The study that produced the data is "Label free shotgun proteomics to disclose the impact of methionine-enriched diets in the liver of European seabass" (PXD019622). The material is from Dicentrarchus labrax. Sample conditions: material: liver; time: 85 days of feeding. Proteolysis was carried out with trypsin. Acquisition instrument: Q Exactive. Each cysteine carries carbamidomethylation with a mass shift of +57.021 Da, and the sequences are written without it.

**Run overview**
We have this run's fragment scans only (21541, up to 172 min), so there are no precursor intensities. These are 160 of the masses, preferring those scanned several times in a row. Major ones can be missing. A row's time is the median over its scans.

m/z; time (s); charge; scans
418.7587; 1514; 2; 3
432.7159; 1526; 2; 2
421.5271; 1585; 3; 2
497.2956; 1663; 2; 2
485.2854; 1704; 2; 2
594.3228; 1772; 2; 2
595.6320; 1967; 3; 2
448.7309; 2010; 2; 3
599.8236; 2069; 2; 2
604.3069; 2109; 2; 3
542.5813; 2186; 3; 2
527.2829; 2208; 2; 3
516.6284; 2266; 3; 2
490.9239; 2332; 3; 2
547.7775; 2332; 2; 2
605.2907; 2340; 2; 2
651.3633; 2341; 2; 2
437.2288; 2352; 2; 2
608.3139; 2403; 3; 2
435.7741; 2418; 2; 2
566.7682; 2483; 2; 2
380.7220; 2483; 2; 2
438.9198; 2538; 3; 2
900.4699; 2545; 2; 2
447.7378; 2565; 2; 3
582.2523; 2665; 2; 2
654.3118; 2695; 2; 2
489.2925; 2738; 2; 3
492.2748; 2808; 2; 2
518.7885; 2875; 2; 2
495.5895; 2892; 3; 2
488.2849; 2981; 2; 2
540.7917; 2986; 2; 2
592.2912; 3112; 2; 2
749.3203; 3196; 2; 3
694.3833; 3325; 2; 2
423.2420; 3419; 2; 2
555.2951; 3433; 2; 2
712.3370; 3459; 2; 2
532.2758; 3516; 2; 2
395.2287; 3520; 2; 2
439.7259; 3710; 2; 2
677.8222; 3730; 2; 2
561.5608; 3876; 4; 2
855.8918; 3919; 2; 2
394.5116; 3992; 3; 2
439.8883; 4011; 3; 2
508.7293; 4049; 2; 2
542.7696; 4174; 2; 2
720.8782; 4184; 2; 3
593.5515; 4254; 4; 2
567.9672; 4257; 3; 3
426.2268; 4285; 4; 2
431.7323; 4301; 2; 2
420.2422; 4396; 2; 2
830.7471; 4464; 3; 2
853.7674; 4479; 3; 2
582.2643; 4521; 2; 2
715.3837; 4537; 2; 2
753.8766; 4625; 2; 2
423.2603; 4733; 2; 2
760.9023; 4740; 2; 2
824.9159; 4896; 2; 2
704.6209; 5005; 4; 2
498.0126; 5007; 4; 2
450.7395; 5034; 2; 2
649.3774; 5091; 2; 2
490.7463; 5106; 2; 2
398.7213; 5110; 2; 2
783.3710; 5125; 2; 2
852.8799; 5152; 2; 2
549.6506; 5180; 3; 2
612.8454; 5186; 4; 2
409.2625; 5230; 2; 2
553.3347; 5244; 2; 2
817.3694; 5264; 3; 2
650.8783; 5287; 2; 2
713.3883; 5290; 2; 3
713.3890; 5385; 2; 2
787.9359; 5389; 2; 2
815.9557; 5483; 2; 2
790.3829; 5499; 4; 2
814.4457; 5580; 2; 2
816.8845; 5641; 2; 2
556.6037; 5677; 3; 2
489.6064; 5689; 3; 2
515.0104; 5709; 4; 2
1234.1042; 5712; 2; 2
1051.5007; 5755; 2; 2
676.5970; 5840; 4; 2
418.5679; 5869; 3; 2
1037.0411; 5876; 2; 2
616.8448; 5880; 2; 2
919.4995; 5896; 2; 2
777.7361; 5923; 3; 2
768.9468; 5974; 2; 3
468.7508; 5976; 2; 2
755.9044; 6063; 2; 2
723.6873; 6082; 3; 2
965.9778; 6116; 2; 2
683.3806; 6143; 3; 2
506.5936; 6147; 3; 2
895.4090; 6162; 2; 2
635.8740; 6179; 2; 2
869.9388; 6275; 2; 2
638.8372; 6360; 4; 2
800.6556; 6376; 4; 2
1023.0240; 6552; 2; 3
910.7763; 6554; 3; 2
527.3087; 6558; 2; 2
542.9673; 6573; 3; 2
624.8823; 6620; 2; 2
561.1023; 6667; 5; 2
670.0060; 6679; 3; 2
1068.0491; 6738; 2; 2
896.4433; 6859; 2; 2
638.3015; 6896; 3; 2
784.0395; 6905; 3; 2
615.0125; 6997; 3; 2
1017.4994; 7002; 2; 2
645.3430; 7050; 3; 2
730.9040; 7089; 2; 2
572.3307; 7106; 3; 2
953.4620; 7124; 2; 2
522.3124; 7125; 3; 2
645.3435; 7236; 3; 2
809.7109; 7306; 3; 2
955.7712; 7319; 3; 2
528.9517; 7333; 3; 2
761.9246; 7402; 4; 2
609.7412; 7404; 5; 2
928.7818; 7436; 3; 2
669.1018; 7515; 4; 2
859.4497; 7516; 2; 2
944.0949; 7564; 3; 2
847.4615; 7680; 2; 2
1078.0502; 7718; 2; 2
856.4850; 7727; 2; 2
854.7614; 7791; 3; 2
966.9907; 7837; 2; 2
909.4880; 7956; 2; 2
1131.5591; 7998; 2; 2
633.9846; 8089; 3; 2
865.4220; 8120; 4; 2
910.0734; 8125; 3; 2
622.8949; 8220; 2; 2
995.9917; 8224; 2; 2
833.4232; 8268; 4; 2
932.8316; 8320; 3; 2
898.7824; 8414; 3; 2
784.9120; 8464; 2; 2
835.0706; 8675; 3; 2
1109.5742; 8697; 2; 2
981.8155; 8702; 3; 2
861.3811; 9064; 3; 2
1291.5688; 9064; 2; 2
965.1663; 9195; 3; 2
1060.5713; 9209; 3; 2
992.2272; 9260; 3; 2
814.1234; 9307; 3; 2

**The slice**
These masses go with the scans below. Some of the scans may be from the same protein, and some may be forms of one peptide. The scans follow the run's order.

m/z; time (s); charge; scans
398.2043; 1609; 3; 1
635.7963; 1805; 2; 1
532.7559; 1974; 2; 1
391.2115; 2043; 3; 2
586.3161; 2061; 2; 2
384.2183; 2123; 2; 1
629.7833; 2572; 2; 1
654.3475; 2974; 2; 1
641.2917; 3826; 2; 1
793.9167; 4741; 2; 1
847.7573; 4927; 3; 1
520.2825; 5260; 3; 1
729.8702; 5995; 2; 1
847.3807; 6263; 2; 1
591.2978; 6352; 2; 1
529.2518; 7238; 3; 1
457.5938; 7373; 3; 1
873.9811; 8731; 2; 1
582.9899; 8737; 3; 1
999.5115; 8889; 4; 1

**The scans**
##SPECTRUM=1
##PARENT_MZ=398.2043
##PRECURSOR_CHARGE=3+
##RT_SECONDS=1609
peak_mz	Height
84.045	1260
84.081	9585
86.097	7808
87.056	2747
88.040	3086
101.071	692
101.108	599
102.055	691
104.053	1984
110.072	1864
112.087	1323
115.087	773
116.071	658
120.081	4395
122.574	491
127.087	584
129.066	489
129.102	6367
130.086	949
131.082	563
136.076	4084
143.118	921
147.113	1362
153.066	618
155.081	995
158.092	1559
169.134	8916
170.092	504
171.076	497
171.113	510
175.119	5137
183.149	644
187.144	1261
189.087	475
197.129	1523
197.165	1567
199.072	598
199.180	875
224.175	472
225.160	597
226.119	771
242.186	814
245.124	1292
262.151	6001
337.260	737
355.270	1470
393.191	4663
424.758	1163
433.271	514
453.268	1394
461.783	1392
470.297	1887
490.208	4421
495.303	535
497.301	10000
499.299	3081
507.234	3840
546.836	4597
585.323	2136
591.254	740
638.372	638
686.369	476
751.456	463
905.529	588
Top candidate: KLIDDTNMSR
How sure: near certain
Protein: Keratin 18a, tandem duplicate 1 (LOC127377292, A0A8P4KAR8) (or a close relative)
Peak labels: 175.119: y1 +R, 262.151: y2 +S, 393.191: y3 +M, 507.234: y4 +N, 242.186: b2 +KL, 355.270: b3 +I, 470.297: b4 +D, 585.323: b5 +D, 686.369: b6 +T, 158.092: y1-NH3, 245.124: y2-NH3, 122.574: y2-H2O^2+, 490.208: y4-NH3, 591.254: y5-NH3, 224.175: b2-H2O, 225.160: b2-NH3, 337.260: b3-H2O, 169.134: b3-H2O^2+, 453.268: b4-NH3, 101.108: a1, 84.081: imm K-NH3, 86.097: imm L/I, 87.056: imm N, 88.040: imm D, 104.053: imm M, 112.087: imm R-NH3

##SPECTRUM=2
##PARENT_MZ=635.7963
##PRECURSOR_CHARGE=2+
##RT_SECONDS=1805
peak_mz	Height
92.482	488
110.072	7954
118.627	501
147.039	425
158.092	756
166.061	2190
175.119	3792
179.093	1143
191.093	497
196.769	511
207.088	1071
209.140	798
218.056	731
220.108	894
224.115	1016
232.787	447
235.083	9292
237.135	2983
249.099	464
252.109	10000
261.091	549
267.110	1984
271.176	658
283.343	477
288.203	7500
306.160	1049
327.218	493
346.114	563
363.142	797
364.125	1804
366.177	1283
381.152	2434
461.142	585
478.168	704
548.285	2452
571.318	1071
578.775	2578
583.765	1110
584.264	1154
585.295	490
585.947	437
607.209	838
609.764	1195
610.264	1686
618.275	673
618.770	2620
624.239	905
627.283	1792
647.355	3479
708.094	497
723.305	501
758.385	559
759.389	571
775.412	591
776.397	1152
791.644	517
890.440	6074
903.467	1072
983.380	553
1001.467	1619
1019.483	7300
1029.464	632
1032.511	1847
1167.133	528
Top candidate: NHENEVMELR
How sure: near certain
Protein: Keratin 18a, tandem duplicate 1 (LOC127377292, A0A8P4KAR8) (or a close relative)
Peak labels: 175.119: y1 +R, 288.203: y2 +L, 548.285: y4 +ME, 647.355: y5 +V, 776.397: y6 +E, 890.440: y7 +N, 1019.483: y8 +E, 578.775: y9^2+ +H, 252.109: b2 +NH, 381.152: b3 +E, 624.239: b5 +NE, 723.305: b6 +V, 983.380: b8 +ME, 158.092: y1-NH3, 271.176: y2-NH3, 758.385: y6-H2O, 1001.467: y8-H2O, 235.083: b2-NH3, 363.142: b3-H2O, 364.125: b3-NH3, 478.168: b4-NH3, 607.209: b5-NH3, 224.115: a2, 627.283: parent-NH3^2+, 249.099: int HE-H2O, 261.091: int ME, 267.110: int HE, 110.072: imm H

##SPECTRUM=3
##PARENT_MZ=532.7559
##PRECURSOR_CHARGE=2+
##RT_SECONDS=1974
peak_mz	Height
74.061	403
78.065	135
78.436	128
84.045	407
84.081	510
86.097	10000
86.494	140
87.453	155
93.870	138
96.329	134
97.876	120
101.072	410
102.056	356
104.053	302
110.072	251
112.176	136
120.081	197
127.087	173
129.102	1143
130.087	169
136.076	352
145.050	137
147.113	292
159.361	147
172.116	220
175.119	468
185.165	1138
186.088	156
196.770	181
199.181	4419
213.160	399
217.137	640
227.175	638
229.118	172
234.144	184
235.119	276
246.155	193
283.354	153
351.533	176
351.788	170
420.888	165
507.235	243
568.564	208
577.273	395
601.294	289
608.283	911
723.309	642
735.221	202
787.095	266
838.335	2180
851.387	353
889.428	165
Relative to scan 1, the neutral mass is about 128.09 Da lighter. Shared peaks include scan 1's y1 and y4. Shifted by that mass: scan 1's b3 to 227.175 (b2 here).
Top candidate: LIDDTNMSR
How sure: near certain
Protein: Keratin 18a, tandem duplicate 1 (LOC127377292, A0A8P4KAR8) (or a close relative)
Peak labels: 175.119: y1 +R, 507.235: y4 +NMS, 608.283: y5 +T, 723.309: y6 +D, 838.335: y7 +D, 227.175: b2 +LI, 199.181: a2, 229.118: int ID, 74.061: imm T, 86.097: imm L/I, 104.053: imm M

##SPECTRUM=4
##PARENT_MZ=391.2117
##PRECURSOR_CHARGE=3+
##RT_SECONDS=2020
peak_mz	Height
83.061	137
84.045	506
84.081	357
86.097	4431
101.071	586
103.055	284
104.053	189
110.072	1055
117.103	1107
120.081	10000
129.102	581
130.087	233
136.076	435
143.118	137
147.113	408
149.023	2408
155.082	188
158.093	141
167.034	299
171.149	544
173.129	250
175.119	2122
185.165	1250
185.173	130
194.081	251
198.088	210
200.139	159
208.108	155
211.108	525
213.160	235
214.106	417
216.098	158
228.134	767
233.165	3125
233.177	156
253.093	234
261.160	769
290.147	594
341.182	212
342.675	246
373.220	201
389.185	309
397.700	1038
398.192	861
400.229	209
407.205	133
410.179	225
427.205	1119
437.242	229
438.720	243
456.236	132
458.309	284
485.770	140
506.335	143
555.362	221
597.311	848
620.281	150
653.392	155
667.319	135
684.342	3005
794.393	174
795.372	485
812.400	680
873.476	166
Top candidate: FLVQSGIHDR
How sure: near certain
Protein: Succinate-semialdehyde dehydrogenase (A0A8P4G5P1)
Peak labels: 175.119: y1 +R, 290.147: y2 +D, 427.205: y3 +H, 214.106: y3^2+, 597.311: y5 +GI, 684.342: y6 +S, 342.675: y6^2+, 812.400: y7 +Q, 456.236: y8^2+ +V, 261.160: b2 +FL, 158.093: y1-NH3, 410.179: y3-NH3, 667.319: y6-NH3, 794.393: y7-H2O, 795.372: y7-NH3, 397.700: y7-H2O^2+, 398.192: y7-NH3^2+, 233.165: a2, 185.165: int LV-CO, 198.088: int QS-H2O, 200.139: int VQ-CO, 213.160: int LV, 216.098: int QS, 228.134: int VQ, 253.093: int HD, 84.045: imm Q-NH3, 86.097: imm L/I, 101.071: imm Q, 110.072: imm H, 120.081: imm F

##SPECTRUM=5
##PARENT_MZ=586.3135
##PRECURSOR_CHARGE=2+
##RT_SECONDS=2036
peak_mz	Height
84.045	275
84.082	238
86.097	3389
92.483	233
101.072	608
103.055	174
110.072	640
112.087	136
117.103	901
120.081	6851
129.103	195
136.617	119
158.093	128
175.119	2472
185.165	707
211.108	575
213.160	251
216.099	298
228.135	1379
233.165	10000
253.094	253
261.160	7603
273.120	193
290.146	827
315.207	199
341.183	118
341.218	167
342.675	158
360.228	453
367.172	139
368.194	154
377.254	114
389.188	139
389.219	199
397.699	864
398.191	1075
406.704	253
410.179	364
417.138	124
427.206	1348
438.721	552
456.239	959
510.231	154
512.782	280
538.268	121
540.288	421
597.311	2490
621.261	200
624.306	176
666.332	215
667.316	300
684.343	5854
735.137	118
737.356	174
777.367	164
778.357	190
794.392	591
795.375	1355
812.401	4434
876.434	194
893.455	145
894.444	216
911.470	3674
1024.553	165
Same neutral mass as scan 4, at another charge and at about the same time. The peaks in common include scan 4's y1, y2, y3, y5, y6, y6^2+, y7 and y8^2+.
Top candidate: FLVQSGIHDR
How sure: near certain
Protein: Succinate-semialdehyde dehydrogenase (A0A8P4G5P1)
Peak labels: 175.119: y1 +R, 290.146: y2 +D, 427.206: y3 +H, 540.288: y4 +I, 597.311: y5 +G, 684.343: y6 +S, 342.675: y6^2+, 812.401: y7 +Q, 406.704: y7^2+, 911.470: y8 +V, 456.239: y8^2+, 1024.553: y9 +L, 512.782: y9^2+, 261.160: b2 +FL, 360.228: b3 +V, 158.093: y1-NH3, 273.120: y2-NH3, 410.179: y3-NH3, 666.332: y6-H2O, 667.316: y6-NH3, 794.392: y7-H2O, 795.375: y7-NH3, 397.699: y7-H2O^2+, 398.191: y7-NH3^2+, 893.455: y8-H2O, 894.444: y8-NH3, 233.165: a2, 185.165: int LV-CO, 213.160: int LV, 216.099: int QS, 228.135: int VQ, 253.094: int HD, 341.218: int LVQ, 84.045: imm Q-NH3, 86.097: imm L/I, 101.072: imm Q, 110.072: imm H, 112.087: imm R-NH3, 120.081: imm F

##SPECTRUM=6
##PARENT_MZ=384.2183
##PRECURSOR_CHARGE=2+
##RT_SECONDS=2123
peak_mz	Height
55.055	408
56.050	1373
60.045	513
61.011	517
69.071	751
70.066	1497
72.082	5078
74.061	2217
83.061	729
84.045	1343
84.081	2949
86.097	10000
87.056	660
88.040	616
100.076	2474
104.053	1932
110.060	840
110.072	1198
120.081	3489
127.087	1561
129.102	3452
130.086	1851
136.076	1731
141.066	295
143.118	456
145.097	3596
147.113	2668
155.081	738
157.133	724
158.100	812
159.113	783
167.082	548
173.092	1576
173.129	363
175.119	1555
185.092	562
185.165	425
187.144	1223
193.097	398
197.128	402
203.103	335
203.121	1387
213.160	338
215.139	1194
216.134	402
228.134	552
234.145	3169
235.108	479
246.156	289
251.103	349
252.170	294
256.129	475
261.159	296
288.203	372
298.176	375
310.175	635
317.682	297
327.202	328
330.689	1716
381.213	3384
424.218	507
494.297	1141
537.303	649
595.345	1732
Top candidate: ATTLFSK
How sure: near certain
Protein: ATP-citrate synthase (A0A8C4HXR0)
Peak labels: 147.113: y1 +K, 234.145: y2 +S, 381.213: y3 +F, 494.297: y4 +L, 595.345: y5 +T, 298.176: y5^2+, 173.092: b2 +AT, 129.102: y1-H2O, 130.086: y1-NH3, 216.134: y2-H2O, 155.081: b2-H2O, 256.129: b3-H2O, 145.097: a2, 185.092: int TT-H2O, 187.144: int TL-CO, 197.128: int TL-H2O, 203.103: int TT, 215.139: int TL, 235.108: int FS, 261.159: int LF, 60.045: imm S, 74.061: imm T, 84.081: imm K-NH3, 86.097: imm L/I, 120.081: imm F

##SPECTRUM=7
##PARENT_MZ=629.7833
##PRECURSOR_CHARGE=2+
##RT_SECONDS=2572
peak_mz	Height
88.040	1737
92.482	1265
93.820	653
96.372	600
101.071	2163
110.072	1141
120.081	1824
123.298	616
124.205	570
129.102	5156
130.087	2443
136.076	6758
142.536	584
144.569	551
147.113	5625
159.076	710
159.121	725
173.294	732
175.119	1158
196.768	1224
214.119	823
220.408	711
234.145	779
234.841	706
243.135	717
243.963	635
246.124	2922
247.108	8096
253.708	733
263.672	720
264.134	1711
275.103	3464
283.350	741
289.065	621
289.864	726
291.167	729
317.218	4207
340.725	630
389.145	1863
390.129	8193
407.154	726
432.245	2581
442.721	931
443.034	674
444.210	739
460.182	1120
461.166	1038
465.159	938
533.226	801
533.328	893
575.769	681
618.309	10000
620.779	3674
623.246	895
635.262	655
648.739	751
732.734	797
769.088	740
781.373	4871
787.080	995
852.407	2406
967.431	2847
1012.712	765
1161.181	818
Top candidate: QYDAYGEDGLK
How sure: near certain
Protein: DnaJ homolog subfamily B member 11 (dnajb11, A0A8C4P1G2)
Peak labels: 147.113: y1 +K, 317.218: y3 +GL, 432.245: y4 +D, 618.309: y6 +GE, 781.373: y7 +Y, 852.407: y8 +A, 967.431: y9 +D, 407.154: b3 +QYD, 129.102: y1-H2O, 130.087: y1-NH3, 275.103: b2-NH3, 389.145: b3-H2O, 390.129: b3-NH3, 460.182: b4-H2O, 461.166: b4-NH3, 623.246: b5-H2O, 101.071: a1, 264.134: a2, 620.779: parent-H2O^2+, 465.159: int YGED, 88.040: imm D, 136.076: imm Y

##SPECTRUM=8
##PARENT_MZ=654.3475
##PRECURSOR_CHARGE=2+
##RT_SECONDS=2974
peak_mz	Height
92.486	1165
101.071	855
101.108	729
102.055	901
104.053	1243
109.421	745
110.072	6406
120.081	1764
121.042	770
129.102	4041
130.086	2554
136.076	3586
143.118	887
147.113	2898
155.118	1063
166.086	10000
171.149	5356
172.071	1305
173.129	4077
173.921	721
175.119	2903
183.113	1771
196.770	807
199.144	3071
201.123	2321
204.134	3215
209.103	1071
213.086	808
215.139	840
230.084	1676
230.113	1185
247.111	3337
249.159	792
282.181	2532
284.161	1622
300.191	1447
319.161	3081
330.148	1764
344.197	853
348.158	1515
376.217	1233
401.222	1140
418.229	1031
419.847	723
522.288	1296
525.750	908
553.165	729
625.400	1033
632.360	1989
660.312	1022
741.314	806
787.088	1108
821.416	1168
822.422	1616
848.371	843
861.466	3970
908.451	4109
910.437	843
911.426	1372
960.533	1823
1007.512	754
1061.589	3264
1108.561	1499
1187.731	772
Top candidate: VM[Oxidation]TVTQTLVDGK
How sure: near certain
Protein: Keratin 18a, tandem duplicate 1 (LOC127377292, A0A8P4KAR8) (or a close relative)
Peak labels: 147.113: y1 +K, 204.134: y2 +G, 319.161: y3 +D, 418.229: y4 +V, 632.360: y6 +TL, 861.466: y8 +TQ, 960.533: y9 +V, 1061.589: y10 +T, 247.111: b2 +VM[Oxidation], 348.158: b3 +T, 129.102: y1-H2O, 130.086: y1-NH3, 522.288: y10-H2O^2+, 183.113: b2-CH4SO, 284.161: b3-CH4SO, 330.148: b3-H2O, 101.071: imm Q, 101.108: imm K, 104.053: imm M

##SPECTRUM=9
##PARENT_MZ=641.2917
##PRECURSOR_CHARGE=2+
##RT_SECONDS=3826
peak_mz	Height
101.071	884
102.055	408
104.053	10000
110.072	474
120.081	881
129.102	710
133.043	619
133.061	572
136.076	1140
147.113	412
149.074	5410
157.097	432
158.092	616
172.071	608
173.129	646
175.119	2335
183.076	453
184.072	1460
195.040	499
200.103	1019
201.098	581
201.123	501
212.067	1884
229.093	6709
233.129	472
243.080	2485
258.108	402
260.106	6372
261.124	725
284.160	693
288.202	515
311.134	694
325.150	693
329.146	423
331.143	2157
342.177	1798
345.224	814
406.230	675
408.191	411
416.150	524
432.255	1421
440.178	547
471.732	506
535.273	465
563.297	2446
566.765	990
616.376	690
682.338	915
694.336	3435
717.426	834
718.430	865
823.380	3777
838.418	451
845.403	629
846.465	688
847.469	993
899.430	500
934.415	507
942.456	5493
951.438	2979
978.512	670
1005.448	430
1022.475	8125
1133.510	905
Top candidate: QMAMMEQEKR
How sure: toss-up
Not ruled out: QMMAMEQEKR (long shot)
These differ by one swap of neighbours.
Peak labels under the best match: 175.119: y1 +R, 432.255: y3 +EK, 951.438: y7, 1022.475: y8 +A, 260.106: b2 +QM, 331.143: b3 +A, 158.092: y1-NH3, 934.415: y7-NH3, 1005.448: y8-NH3, 243.080: b2-NH3, 101.071: a1, 102.055: imm E, 104.053: imm M

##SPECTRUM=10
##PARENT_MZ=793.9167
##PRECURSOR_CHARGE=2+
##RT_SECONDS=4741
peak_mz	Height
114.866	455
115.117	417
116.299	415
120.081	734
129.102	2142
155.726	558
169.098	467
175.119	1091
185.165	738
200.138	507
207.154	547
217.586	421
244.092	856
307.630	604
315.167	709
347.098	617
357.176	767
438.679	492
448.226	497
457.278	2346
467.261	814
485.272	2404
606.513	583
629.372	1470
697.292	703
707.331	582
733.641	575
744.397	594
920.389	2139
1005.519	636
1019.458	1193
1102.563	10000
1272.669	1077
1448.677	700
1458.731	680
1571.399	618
Top candidate: KGEGLPNFDNINIR
How sure: near certain
Protein: DnaJ homolog subfamily B member 11 (dnajb11, A0A8C4P1G2)
Peak labels: 175.119: y1 +R, 629.372: y5, 744.397: y6 +D, 1005.519: y8 +NF, 1102.563: y9 +P, 1272.669: y11 +GL, 1458.731: y13 +GE, 315.167: b3 +KGE, 485.272: b5 +GL, 169.098: b2-NH3, 467.261: b5-H2O, 457.278: a5, 244.092: int GEG, 357.176: int GEGL, 120.081: imm F

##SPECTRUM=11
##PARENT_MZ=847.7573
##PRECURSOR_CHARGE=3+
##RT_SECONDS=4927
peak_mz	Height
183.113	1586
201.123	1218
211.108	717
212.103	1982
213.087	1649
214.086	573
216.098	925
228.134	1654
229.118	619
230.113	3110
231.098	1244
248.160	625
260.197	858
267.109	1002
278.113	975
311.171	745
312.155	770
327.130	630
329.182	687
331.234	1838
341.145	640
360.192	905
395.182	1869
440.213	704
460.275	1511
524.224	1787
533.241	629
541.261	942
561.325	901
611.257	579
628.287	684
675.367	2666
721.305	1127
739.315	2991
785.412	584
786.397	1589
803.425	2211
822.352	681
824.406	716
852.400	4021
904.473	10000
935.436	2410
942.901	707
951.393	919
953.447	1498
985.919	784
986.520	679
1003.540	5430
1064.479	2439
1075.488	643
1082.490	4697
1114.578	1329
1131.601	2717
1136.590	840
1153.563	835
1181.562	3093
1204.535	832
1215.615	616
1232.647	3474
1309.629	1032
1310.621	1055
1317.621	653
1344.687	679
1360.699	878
Top candidate: AWHESQITEVQTQVTQNTEALK
How sure: near certain
Protein: Keratin 18a, tandem duplicate 1 (LOC127377292, A0A8P4KAR8) (or a close relative)
Peak labels: 260.197: y2 +LK, 331.234: y3 +A, 460.275: y4 +E, 561.325: y5 +T, 675.367: y6 +N, 803.425: y7 +Q, 904.473: y8 +T, 1003.540: y9 +V, 1131.601: y10 +Q, 1232.647: y11 +T, 1360.699: y12 +Q, 395.182: b3 +AWH, 524.224: b4 +E, 611.257: b5 +S, 739.315: b6 +Q, 852.400: b7 +I, 953.447: b8 +T, 1082.490: b9 +E, 1181.562: b10 +V, 329.182: y6-H2O^2+, 785.412: y7-H2O, 786.397: y7-NH3, 986.520: y9-NH3, 1114.578: y10-NH3, 1215.615: y11-NH3, 721.305: b6-H2O, 935.436: b8-H2O, 1064.479: b9-H2O, 824.406: a7, 1153.563: a10, 183.113: int VT-H2O, 201.123: int VT, 211.108: int EV-H2O, 212.103: int QT-H2O, 213.087: int TE-H2O, 216.098: int SQ, 228.134: int VQ, 229.118: int EV, 230.113: int QT, 231.098: int TE, 267.109: int HE

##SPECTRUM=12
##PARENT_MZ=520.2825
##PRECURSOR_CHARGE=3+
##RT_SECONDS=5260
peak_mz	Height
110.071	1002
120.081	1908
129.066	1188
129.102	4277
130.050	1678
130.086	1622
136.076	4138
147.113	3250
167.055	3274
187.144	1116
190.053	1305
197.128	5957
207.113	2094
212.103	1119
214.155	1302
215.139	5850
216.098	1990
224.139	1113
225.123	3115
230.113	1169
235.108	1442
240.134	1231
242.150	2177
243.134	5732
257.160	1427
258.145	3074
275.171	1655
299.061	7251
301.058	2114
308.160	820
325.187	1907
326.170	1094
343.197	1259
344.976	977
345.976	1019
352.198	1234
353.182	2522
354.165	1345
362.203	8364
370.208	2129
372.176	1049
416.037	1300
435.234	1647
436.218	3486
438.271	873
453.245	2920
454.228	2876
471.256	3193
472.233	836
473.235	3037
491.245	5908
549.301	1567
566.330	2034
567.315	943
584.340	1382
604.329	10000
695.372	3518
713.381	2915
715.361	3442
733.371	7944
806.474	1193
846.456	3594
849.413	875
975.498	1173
Top candidate: QLQTLEIELESQK
How sure: near certain
Protein: Keratin 18a, tandem duplicate 1 (LOC127377292, A0A8P4KAR8) (or a close relative)
Peak labels: 147.113: y1 +K, 275.171: y2 +Q, 362.203: y3 +S, 491.245: y4 +E, 604.329: y5 +L, 733.371: y6 +E, 846.456: y7 +I, 975.498: y8 +E, 242.150: b2 +QL, 370.208: b3 +Q, 471.256: b4 +T, 584.340: b5 +L, 713.381: b6 +E, 129.102: y1-H2O, 130.086: y1-NH3, 257.160: y2-H2O, 258.145: y2-NH3, 473.235: y4-H2O, 715.361: y6-H2O, 224.139: b2-H2O, 225.123: b2-NH3, 352.198: b3-H2O, 353.182: b3-NH3, 453.245: b4-H2O, 454.228: b4-NH3, 566.330: b5-H2O, 567.315: b5-NH3, 695.372: b6-H2O, 214.155: a2, 187.144: int TL-CO, 197.128: int TL-H2O, 212.103: int QT-H2O, 215.139: int TL, 216.098: int SQ, 230.113: int QT, 243.134: int LE, 325.187: int LQT-H2O, 343.197: int LQT, 354.165: int EIE-H2O, 372.176: int EIE

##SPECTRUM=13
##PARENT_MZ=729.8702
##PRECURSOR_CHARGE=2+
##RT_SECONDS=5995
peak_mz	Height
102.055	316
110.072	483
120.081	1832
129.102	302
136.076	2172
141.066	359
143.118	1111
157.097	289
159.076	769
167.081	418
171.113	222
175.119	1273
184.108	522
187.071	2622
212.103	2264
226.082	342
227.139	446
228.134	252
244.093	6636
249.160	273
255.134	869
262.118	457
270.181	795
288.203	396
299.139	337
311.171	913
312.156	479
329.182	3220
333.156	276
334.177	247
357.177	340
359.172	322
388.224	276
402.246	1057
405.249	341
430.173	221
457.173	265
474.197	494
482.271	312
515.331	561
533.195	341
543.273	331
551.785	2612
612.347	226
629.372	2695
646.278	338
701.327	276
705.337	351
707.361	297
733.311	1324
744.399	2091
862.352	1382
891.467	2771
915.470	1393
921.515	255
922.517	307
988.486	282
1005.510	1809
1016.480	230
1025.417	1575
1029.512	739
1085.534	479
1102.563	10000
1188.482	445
Compared with scan 10, this peptide measures about 128.09 Da lighter. Shared peaks include that scan's y1, y5, y6, y8 and y9. Moved by the same mass: scan 10's b3 to 187.071 (b2 here), b5 to 357.177 (b4 here).
Top candidate: GEGLPNFDNINIR
How sure: near certain
Protein: DnaJ homolog subfamily B member 11 (dnajb11, A0A8C4P1G2)
Peak labels: 175.119: y1 +R, 288.203: y2 +I, 402.246: y3 +N, 515.331: y4 +I, 629.372: y5 +N, 744.399: y6 +D, 891.467: y7 +F, 1005.510: y8 +N, 1102.563: y9 +P, 551.785: y9^2+, 187.071: b2 +GE, 244.093: b3 +G, 357.177: b4 +L, 612.347: y5-NH3, 988.486: y8-NH3, 1085.534: y9-NH3, 543.273: y9-NH3^2+, 226.082: b3-H2O, 159.076: a2, 329.182: a4, 143.118: int GL-CO, 171.113: int GL, 184.108: int PN-CO, 212.103: int PN, 228.134: int NI, 359.172: int PNF, 474.197: int PNFD, 701.327: int PNFDNI, 102.055: imm E, 120.081: imm F
Likely co-fragmented peptide: GFGAVNPLAEMQAR (2+), giving 262.118: b3, 333.156: b4, 705.337: y6, 915.470: y8, 1029.512: y9

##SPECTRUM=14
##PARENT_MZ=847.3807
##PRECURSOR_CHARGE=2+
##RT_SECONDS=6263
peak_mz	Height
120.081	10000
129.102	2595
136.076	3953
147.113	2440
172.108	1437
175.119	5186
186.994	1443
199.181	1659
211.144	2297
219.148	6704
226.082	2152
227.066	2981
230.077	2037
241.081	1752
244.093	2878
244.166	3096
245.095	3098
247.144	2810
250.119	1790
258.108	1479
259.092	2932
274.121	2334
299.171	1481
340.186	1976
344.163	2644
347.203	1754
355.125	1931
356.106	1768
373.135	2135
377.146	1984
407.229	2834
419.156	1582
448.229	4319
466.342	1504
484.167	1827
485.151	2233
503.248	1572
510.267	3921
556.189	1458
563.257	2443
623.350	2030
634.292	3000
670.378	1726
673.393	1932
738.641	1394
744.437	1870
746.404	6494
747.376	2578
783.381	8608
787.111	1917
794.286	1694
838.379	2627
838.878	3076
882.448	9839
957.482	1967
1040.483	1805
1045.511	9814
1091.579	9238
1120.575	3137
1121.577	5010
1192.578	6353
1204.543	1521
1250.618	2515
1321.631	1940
Top candidate: QDEEFYVCIYATR
How sure: near certain
Protein: ATP-citrate synthase (A0A8C4HXR0)
Peak labels: 175.119: y1 +R, 347.203: y3 +AT, 510.267: y4 +Y, 623.350: y5 +I, 783.381: y6 +C, 882.448: y7 +V, 1045.511: y8 +Y, 1192.578: y9 +F, 1321.631: y10 +E, 244.093: b2 +QD, 373.135: b3 +E, 226.082: b2-H2O, 227.066: b2-NH3, 355.125: b3-H2O, 356.106: b3-NH3, 484.167: b4-H2O, 485.151: b4-NH3, 838.379: parent-H2O^2+, 241.081: int EE-H2O, 259.092: int EE, 274.121: int CI, 120.081: imm F, 136.076: imm Y, 838.878: parent-H2O^2+ 13C

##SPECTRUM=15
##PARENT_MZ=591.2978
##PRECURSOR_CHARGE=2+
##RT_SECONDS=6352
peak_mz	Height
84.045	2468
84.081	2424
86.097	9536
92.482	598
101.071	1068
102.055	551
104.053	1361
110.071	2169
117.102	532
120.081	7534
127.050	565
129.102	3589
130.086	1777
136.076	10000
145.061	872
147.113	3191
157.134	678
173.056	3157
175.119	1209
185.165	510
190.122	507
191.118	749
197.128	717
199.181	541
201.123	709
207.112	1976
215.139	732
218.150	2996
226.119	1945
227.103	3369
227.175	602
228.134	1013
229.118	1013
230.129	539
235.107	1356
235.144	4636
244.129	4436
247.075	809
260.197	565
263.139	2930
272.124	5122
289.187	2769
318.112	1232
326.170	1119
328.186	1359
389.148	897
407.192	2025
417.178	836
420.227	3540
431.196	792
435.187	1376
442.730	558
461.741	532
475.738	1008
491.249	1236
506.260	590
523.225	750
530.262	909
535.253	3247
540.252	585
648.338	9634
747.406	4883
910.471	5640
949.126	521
Top candidate: DGVYVLDMAAK
How sure: near certain
Protein: ATP-citrate synthase (A0A8C4HXR0)
Peak labels: 147.113: y1 +K, 218.150: y2 +A, 289.187: y3 +A, 420.227: y4 +M, 535.253: y5 +D, 648.338: y6 +L, 747.406: y7 +V, 910.471: y8 +Y, 173.056: b2 +DG, 272.124: b3 +V, 435.187: b4 +Y, 129.102: y1-H2O, 130.086: y1-NH3, 201.123: y2-NH3, 417.178: b4-H2O, 145.061: a2, 244.129: a3, 407.192: a4, 229.118: int LD, 235.144: int VY-CO, 247.075: int DM, 263.139: int VY, 318.112: int DMA, 328.186: int VLD, 389.148: int DMAA, 431.196: int LDMA, 491.249: int YVLD, 84.081: imm K-NH3, 86.097: imm L/I, 104.053: imm M, 136.076: imm Y

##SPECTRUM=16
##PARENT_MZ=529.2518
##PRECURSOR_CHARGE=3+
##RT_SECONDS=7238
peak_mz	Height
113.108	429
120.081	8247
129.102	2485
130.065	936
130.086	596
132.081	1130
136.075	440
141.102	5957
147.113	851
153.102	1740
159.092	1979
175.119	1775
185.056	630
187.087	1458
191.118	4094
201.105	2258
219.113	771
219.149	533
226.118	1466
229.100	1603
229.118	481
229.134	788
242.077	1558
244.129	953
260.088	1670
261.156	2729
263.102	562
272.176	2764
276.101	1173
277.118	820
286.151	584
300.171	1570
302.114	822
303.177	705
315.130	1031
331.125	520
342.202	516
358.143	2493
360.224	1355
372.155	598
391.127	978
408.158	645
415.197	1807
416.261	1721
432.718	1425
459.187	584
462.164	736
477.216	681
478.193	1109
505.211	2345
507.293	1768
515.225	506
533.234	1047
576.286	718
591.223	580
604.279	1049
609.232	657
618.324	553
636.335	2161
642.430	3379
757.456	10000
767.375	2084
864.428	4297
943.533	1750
Top candidate: AFDSGMLPMEFVNK
How sure: near certain
Protein: ATP-citrate synthase (A0A8C4HXR0)
Peak labels: 147.113: y1 +K, 261.156: y2 +N, 360.224: y3 +V, 507.293: y4 +F, 636.335: y5 +E, 767.375: y6 +M, 864.428: y7 +P, 432.718: y7^2+, 219.113: b2 +AF, 478.193: b5 +DSG, 609.232: b6 +M, 129.102: y1-H2O, 130.086: y1-NH3, 244.129: y2-NH3, 618.324: y5-H2O, 591.223: b6-H2O, 191.118: a2, 242.077: int DSG-H2O, 260.088: int DSG, 276.101: int SGM, 358.143: int PME, 391.127: int DSGM, 408.158: int MEF, 505.211: int PMEF, 604.279: int PMEFV, 120.081: imm F
Likely co-fragmented peptide: LWDLLLQR (2+), giving 175.119: y1, 300.171: b2, 303.177: y2, 415.197: b3, 416.261: y3, 642.430: y5, 757.456: y6, 943.533: y7

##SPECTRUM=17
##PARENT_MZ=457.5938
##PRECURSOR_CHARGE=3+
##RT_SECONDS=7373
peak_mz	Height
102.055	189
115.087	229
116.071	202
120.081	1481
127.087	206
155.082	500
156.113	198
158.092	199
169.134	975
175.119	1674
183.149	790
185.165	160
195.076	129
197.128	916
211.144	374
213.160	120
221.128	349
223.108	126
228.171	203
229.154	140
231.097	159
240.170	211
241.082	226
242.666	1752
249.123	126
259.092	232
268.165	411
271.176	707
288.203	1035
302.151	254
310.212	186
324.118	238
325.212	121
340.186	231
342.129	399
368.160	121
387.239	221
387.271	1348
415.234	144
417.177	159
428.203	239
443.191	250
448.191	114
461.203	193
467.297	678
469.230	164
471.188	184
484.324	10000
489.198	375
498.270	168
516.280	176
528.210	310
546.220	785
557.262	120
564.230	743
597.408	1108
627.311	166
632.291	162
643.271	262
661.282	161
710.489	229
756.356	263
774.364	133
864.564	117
Top candidate: EETFGPLLPVIR
How sure: near certain
Protein: Succinate-semialdehyde dehydrogenase (A0A8P4G5P1)
Peak labels: 175.119: y1 +R, 288.203: y2 +I, 387.271: y3 +V, 484.324: y4 +P, 242.666: y4^2+, 597.408: y5 +L, 710.489: y6 +L, 864.564: y8 +GP, 259.092: b2 +EE, 564.230: b5 +TFG, 661.282: b6 +P, 774.364: b7 +L, 158.092: y1-NH3, 271.176: y2-NH3, 467.297: y4-NH3, 241.082: b2-H2O, 342.129: b3-H2O, 489.198: b4-H2O, 546.220: b5-H2O, 643.271: b6-H2O, 756.356: b7-H2O, 102.055: a1, 231.097: a2, 127.087: int GP-CO, 155.082: int GP, 169.134: int PV-CO, 183.149: int PL-CO, 185.165: int VI-CO, 197.128: int PV, 211.144: int PL, 213.160: int VI, 221.128: int TF-CO, 249.123: int TF, 268.165: int GPL, 302.151: int FGP, 310.212: int LPV, 415.234: int FGPL, 120.081: imm F

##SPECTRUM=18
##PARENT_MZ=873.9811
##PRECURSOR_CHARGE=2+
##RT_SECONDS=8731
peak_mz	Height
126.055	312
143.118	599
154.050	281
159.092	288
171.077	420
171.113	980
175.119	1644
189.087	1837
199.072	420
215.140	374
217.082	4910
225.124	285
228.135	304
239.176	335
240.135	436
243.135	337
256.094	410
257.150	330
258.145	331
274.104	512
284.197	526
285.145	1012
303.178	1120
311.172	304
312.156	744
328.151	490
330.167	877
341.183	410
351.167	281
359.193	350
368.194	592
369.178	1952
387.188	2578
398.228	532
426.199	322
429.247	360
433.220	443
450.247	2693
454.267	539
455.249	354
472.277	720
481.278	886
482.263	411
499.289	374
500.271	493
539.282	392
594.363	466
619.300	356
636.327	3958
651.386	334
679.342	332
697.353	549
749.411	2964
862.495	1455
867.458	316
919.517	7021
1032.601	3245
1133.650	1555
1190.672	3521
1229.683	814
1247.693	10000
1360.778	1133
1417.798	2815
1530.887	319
Top candidate: SEIGLGGTLGLLWFQR
How sure: near certain
Protein: ATP-citrate synthase (A0A8C4HXR0)
Peak labels: 175.119: y1 +R, 303.178: y2 +Q, 450.247: y3 +F, 636.327: y4 +W, 749.411: y5 +L, 862.495: y6 +L, 919.517: y7 +G, 1032.601: y8 +L, 1133.650: y9 +T, 1190.672: y10 +G, 1247.693: y11 +G, 1360.778: y12 +L, 1417.798: y13 +G, 1530.887: y14 +I, 217.082: b2 +SE, 330.167: b3 +I, 387.188: b4 +G, 500.271: b5 +L, 433.220: y3-NH3, 619.300: y4-NH3, 1229.683: y11-H2O, 199.072: b2-H2O, 312.156: b3-H2O, 369.178: b4-H2O, 482.263: b5-H2O, 539.282: b6-H2O, 697.353: b8-H2O, 867.458: b10-H2O, 189.087: a2, 359.193: a4, 472.277: a5, 143.118: int IG-CO, 171.113: int IG, 215.140: int TL, 225.124: int EI-H2O, 228.135: int GLG, 243.135: int EI, 284.197: int IGL, 159.092: imm W

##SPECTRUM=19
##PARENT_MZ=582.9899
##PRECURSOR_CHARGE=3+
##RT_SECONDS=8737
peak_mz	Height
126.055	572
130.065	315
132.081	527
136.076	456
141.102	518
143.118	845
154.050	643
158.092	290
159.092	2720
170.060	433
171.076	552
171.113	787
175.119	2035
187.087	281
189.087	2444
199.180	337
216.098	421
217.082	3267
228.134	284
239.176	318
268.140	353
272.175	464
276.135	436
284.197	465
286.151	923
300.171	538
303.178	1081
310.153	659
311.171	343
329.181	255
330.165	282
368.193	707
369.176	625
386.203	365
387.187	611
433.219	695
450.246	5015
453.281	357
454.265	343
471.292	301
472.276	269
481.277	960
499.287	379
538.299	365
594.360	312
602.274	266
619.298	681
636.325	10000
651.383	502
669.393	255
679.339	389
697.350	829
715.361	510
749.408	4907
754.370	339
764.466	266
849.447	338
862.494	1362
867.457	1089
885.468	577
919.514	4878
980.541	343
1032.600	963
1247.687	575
Same neutral mass as scan 18, in a different charge state and at about the same time. Shared peaks include that scan's y2, y3, y4, y5, y6, y7, y8 and y11.
Top candidate: SEIGLGGTLGLLWFQR
How sure: near certain
Protein: ATP-citrate synthase (A0A8C4HXR0)
Peak labels: 175.119: y1 +R, 303.178: y2 +Q, 450.246: y3 +F, 636.325: y4 +W, 749.408: y5 +L, 862.494: y6 +L, 919.514: y7 +G, 1032.600: y8 +L, 1247.687: y11 +GGT, 217.082: b2 +SE, 330.165: b3 +I, 387.187: b4 +G, 715.361: b8, 885.468: b10 +LG, 158.092: y1-NH3, 286.151: y2-NH3, 433.219: y3-NH3, 619.298: y4-NH3, 310.153: y4-NH3^2+, 369.176: b4-H2O, 697.350: b8-H2O, 867.457: b10-H2O, 980.541: b11-H2O, 189.087: a2, 143.118: int IG-CO, 171.113: int IG, 216.098: int GGT, 228.134: int GLG, 272.175: int LW-CO, 276.135: int FQ, 284.197: int IGL, 300.171: int LW, 329.181: int LGGT, 159.092: imm W

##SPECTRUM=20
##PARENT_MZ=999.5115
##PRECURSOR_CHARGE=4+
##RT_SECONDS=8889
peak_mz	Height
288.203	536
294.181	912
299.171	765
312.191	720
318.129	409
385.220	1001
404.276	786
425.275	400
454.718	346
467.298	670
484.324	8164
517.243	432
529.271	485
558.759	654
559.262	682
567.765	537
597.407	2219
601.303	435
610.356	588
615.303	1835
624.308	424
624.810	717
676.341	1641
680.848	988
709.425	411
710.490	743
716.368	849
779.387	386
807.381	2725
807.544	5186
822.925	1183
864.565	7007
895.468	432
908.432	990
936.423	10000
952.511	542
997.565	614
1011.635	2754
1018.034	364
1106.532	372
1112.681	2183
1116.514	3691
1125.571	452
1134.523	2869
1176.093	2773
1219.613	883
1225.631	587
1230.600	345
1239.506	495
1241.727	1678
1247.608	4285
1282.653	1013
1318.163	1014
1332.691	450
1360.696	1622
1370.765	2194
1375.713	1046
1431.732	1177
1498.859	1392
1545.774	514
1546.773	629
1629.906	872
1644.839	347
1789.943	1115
Against scan 17, this peptide measures about 2624.26 Da heavier. The peaks in common include that scan's y2, y4, y5, y6 and y8.
Top candidate: RLDGSFMEPTLLANVTTDMLCMKEETFGPLLPVIR
How sure: near certain
Protein: Succinate-semialdehyde dehydrogenase (A0A8P4G5P1)
Peak labels: 288.203: y2 +IR, 484.324: y4 +PV, 597.407: y5 +L, 710.490: y6 +L, 807.544: y7 +P, 404.276: y7^2+, 864.565: y8 +G, 1011.635: y9 +F, 1112.681: y10 +T, 1241.727: y11 +E, 1370.765: y12 +E, 1498.859: y13 +K, 1629.906: y14 +M, 1789.943: y15 +C, 895.468: y15^2+, 1125.571: y19^2+, 1176.093: y20^2+ +T, 1225.631: y21^2+ +V, 1282.653: y22^2+ +N, 1318.163: y23^2+ +A, 385.220: b3 +RLD, 529.271: b5 +GS, 676.341: b6 +F, 807.381: b7 +M, 936.423: b8 +E, 517.243: b9^2+ +P, 1134.523: b10 +T, 567.765: b10^2+, 1247.608: b11 +L, 624.308: b11^2+, 1360.696: b12 +L, 680.848: b12^2+, 1431.732: b13 +A, 716.368: b13^2+, 1545.774: b14 +N, 1644.839: b15 +V, 822.925: b15^2+, 467.298: y4-NH3, 1116.514: b10-H2O, 558.759: b10-H2O^2+, 615.303: b11-H2O^2+, 779.387: a7, 908.432: a8, 1106.532: a10, 1219.613: a11, 1332.691: a12, 294.181: int PTL-H2O, 299.171: int LAN, 312.191: int PTL, 318.129: int TTD, 425.275: int PTLL, 610.356: int PTLLAN, 559.262: b10-H2O^2+ 13C, 1546.773: b14 13C

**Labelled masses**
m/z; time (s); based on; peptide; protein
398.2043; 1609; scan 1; KLIDDTNMSR; Keratin 18a, tandem duplicate 1 (A0A8P4KAR8) (or a close relative)
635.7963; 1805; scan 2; NHENEVMELR; Keratin 18a, tandem duplicate 1 (A0A8P4KAR8) (or a close relative)
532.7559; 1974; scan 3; LIDDTNMSR; Keratin 18a, tandem duplicate 1 (A0A8P4KAR8) (or a close relative)
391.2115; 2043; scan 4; FLVQSGIHDR; Succinate-semialdehyde dehydrogenase (A0A8P4G5P1)
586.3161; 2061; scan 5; FLVQSGIHDR; Succinate-semialdehyde dehydrogenase (A0A8P4G5P1)
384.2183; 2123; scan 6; ATTLFSK; ATP-citrate synthase (A0A8C4HXR0)
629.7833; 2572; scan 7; QYDAYGEDGLK; dnajb11
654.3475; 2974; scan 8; VM[Oxidation]TVTQTLVDGK; Keratin 18a, tandem duplicate 1 (A0A8P4KAR8) (or a close relative)
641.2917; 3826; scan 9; QMAMMEQEKR (uncertain); -
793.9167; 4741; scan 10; KGEGLPNFDNINIR; dnajb11
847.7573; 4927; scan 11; AWHESQITEVQTQVTQNTEALK; Keratin 18a, tandem duplicate 1 (A0A8P4KAR8) (or a close relative)
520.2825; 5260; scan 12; QLQTLEIELESQK; Keratin 18a, tandem duplicate 1 (A0A8P4KAR8) (or a close relative)
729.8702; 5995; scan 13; GEGLPNFDNINIR; dnajb11
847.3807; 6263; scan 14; QDEEFYVCIYATR; ATP-citrate synthase (A0A8C4HXR0)
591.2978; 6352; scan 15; DGVYVLDMAAK; ATP-citrate synthase (A0A8C4HXR0)
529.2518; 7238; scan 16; AFDSGMLPMEFVNK; ATP-citrate synthase (A0A8C4HXR0)
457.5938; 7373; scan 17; EETFGPLLPVIR; Succinate-semialdehyde dehydrogenase (A0A8P4G5P1)
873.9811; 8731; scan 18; SEIGLGGTLGLLWFQR; ATP-citrate synthase (A0A8C4HXR0)
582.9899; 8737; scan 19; SEIGLGGTLGLLWFQR; ATP-citrate synthase (A0A8C4HXR0)
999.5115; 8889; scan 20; RLDGSFMEPTLLANVTTDMLCMKEETFGPLLPVIR; Succinate-semialdehyde dehydrogenase (A0A8P4G5P1)

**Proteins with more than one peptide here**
- Scans 1, 2, 3, 8, 11 and 12: 6 peptides of Keratin 18a, tandem duplicate 1 (LOC127377292, A0A8P4KAR8). These scans cover residues 193-202, 222-231, 275-296, 308-320 and 411-422 of its 433 residues.
- Scans 4, 5, 17 and 20: 3 peptides of Succinate-semialdehyde dehydrogenase (A0A8P4G5P1). These scans cover residues 338-347 and 404-438 of its 527 residues.
- Scans 6, 14, 15, 16, 18 and 19: 5 peptides of ATP-citrate synthase (A0A8C4HXR0). These scans cover residues 115-127, 210-220, 506-512, 882-897 and 966-979 of its 1118 residues.
- Scans 7, 10 and 13: 3 peptides of DnaJ homolog subfamily B member 11 (dnajb11, A0A8C4P1G2). These scans cover residues 87-97 and 304-317 of its 360 residues.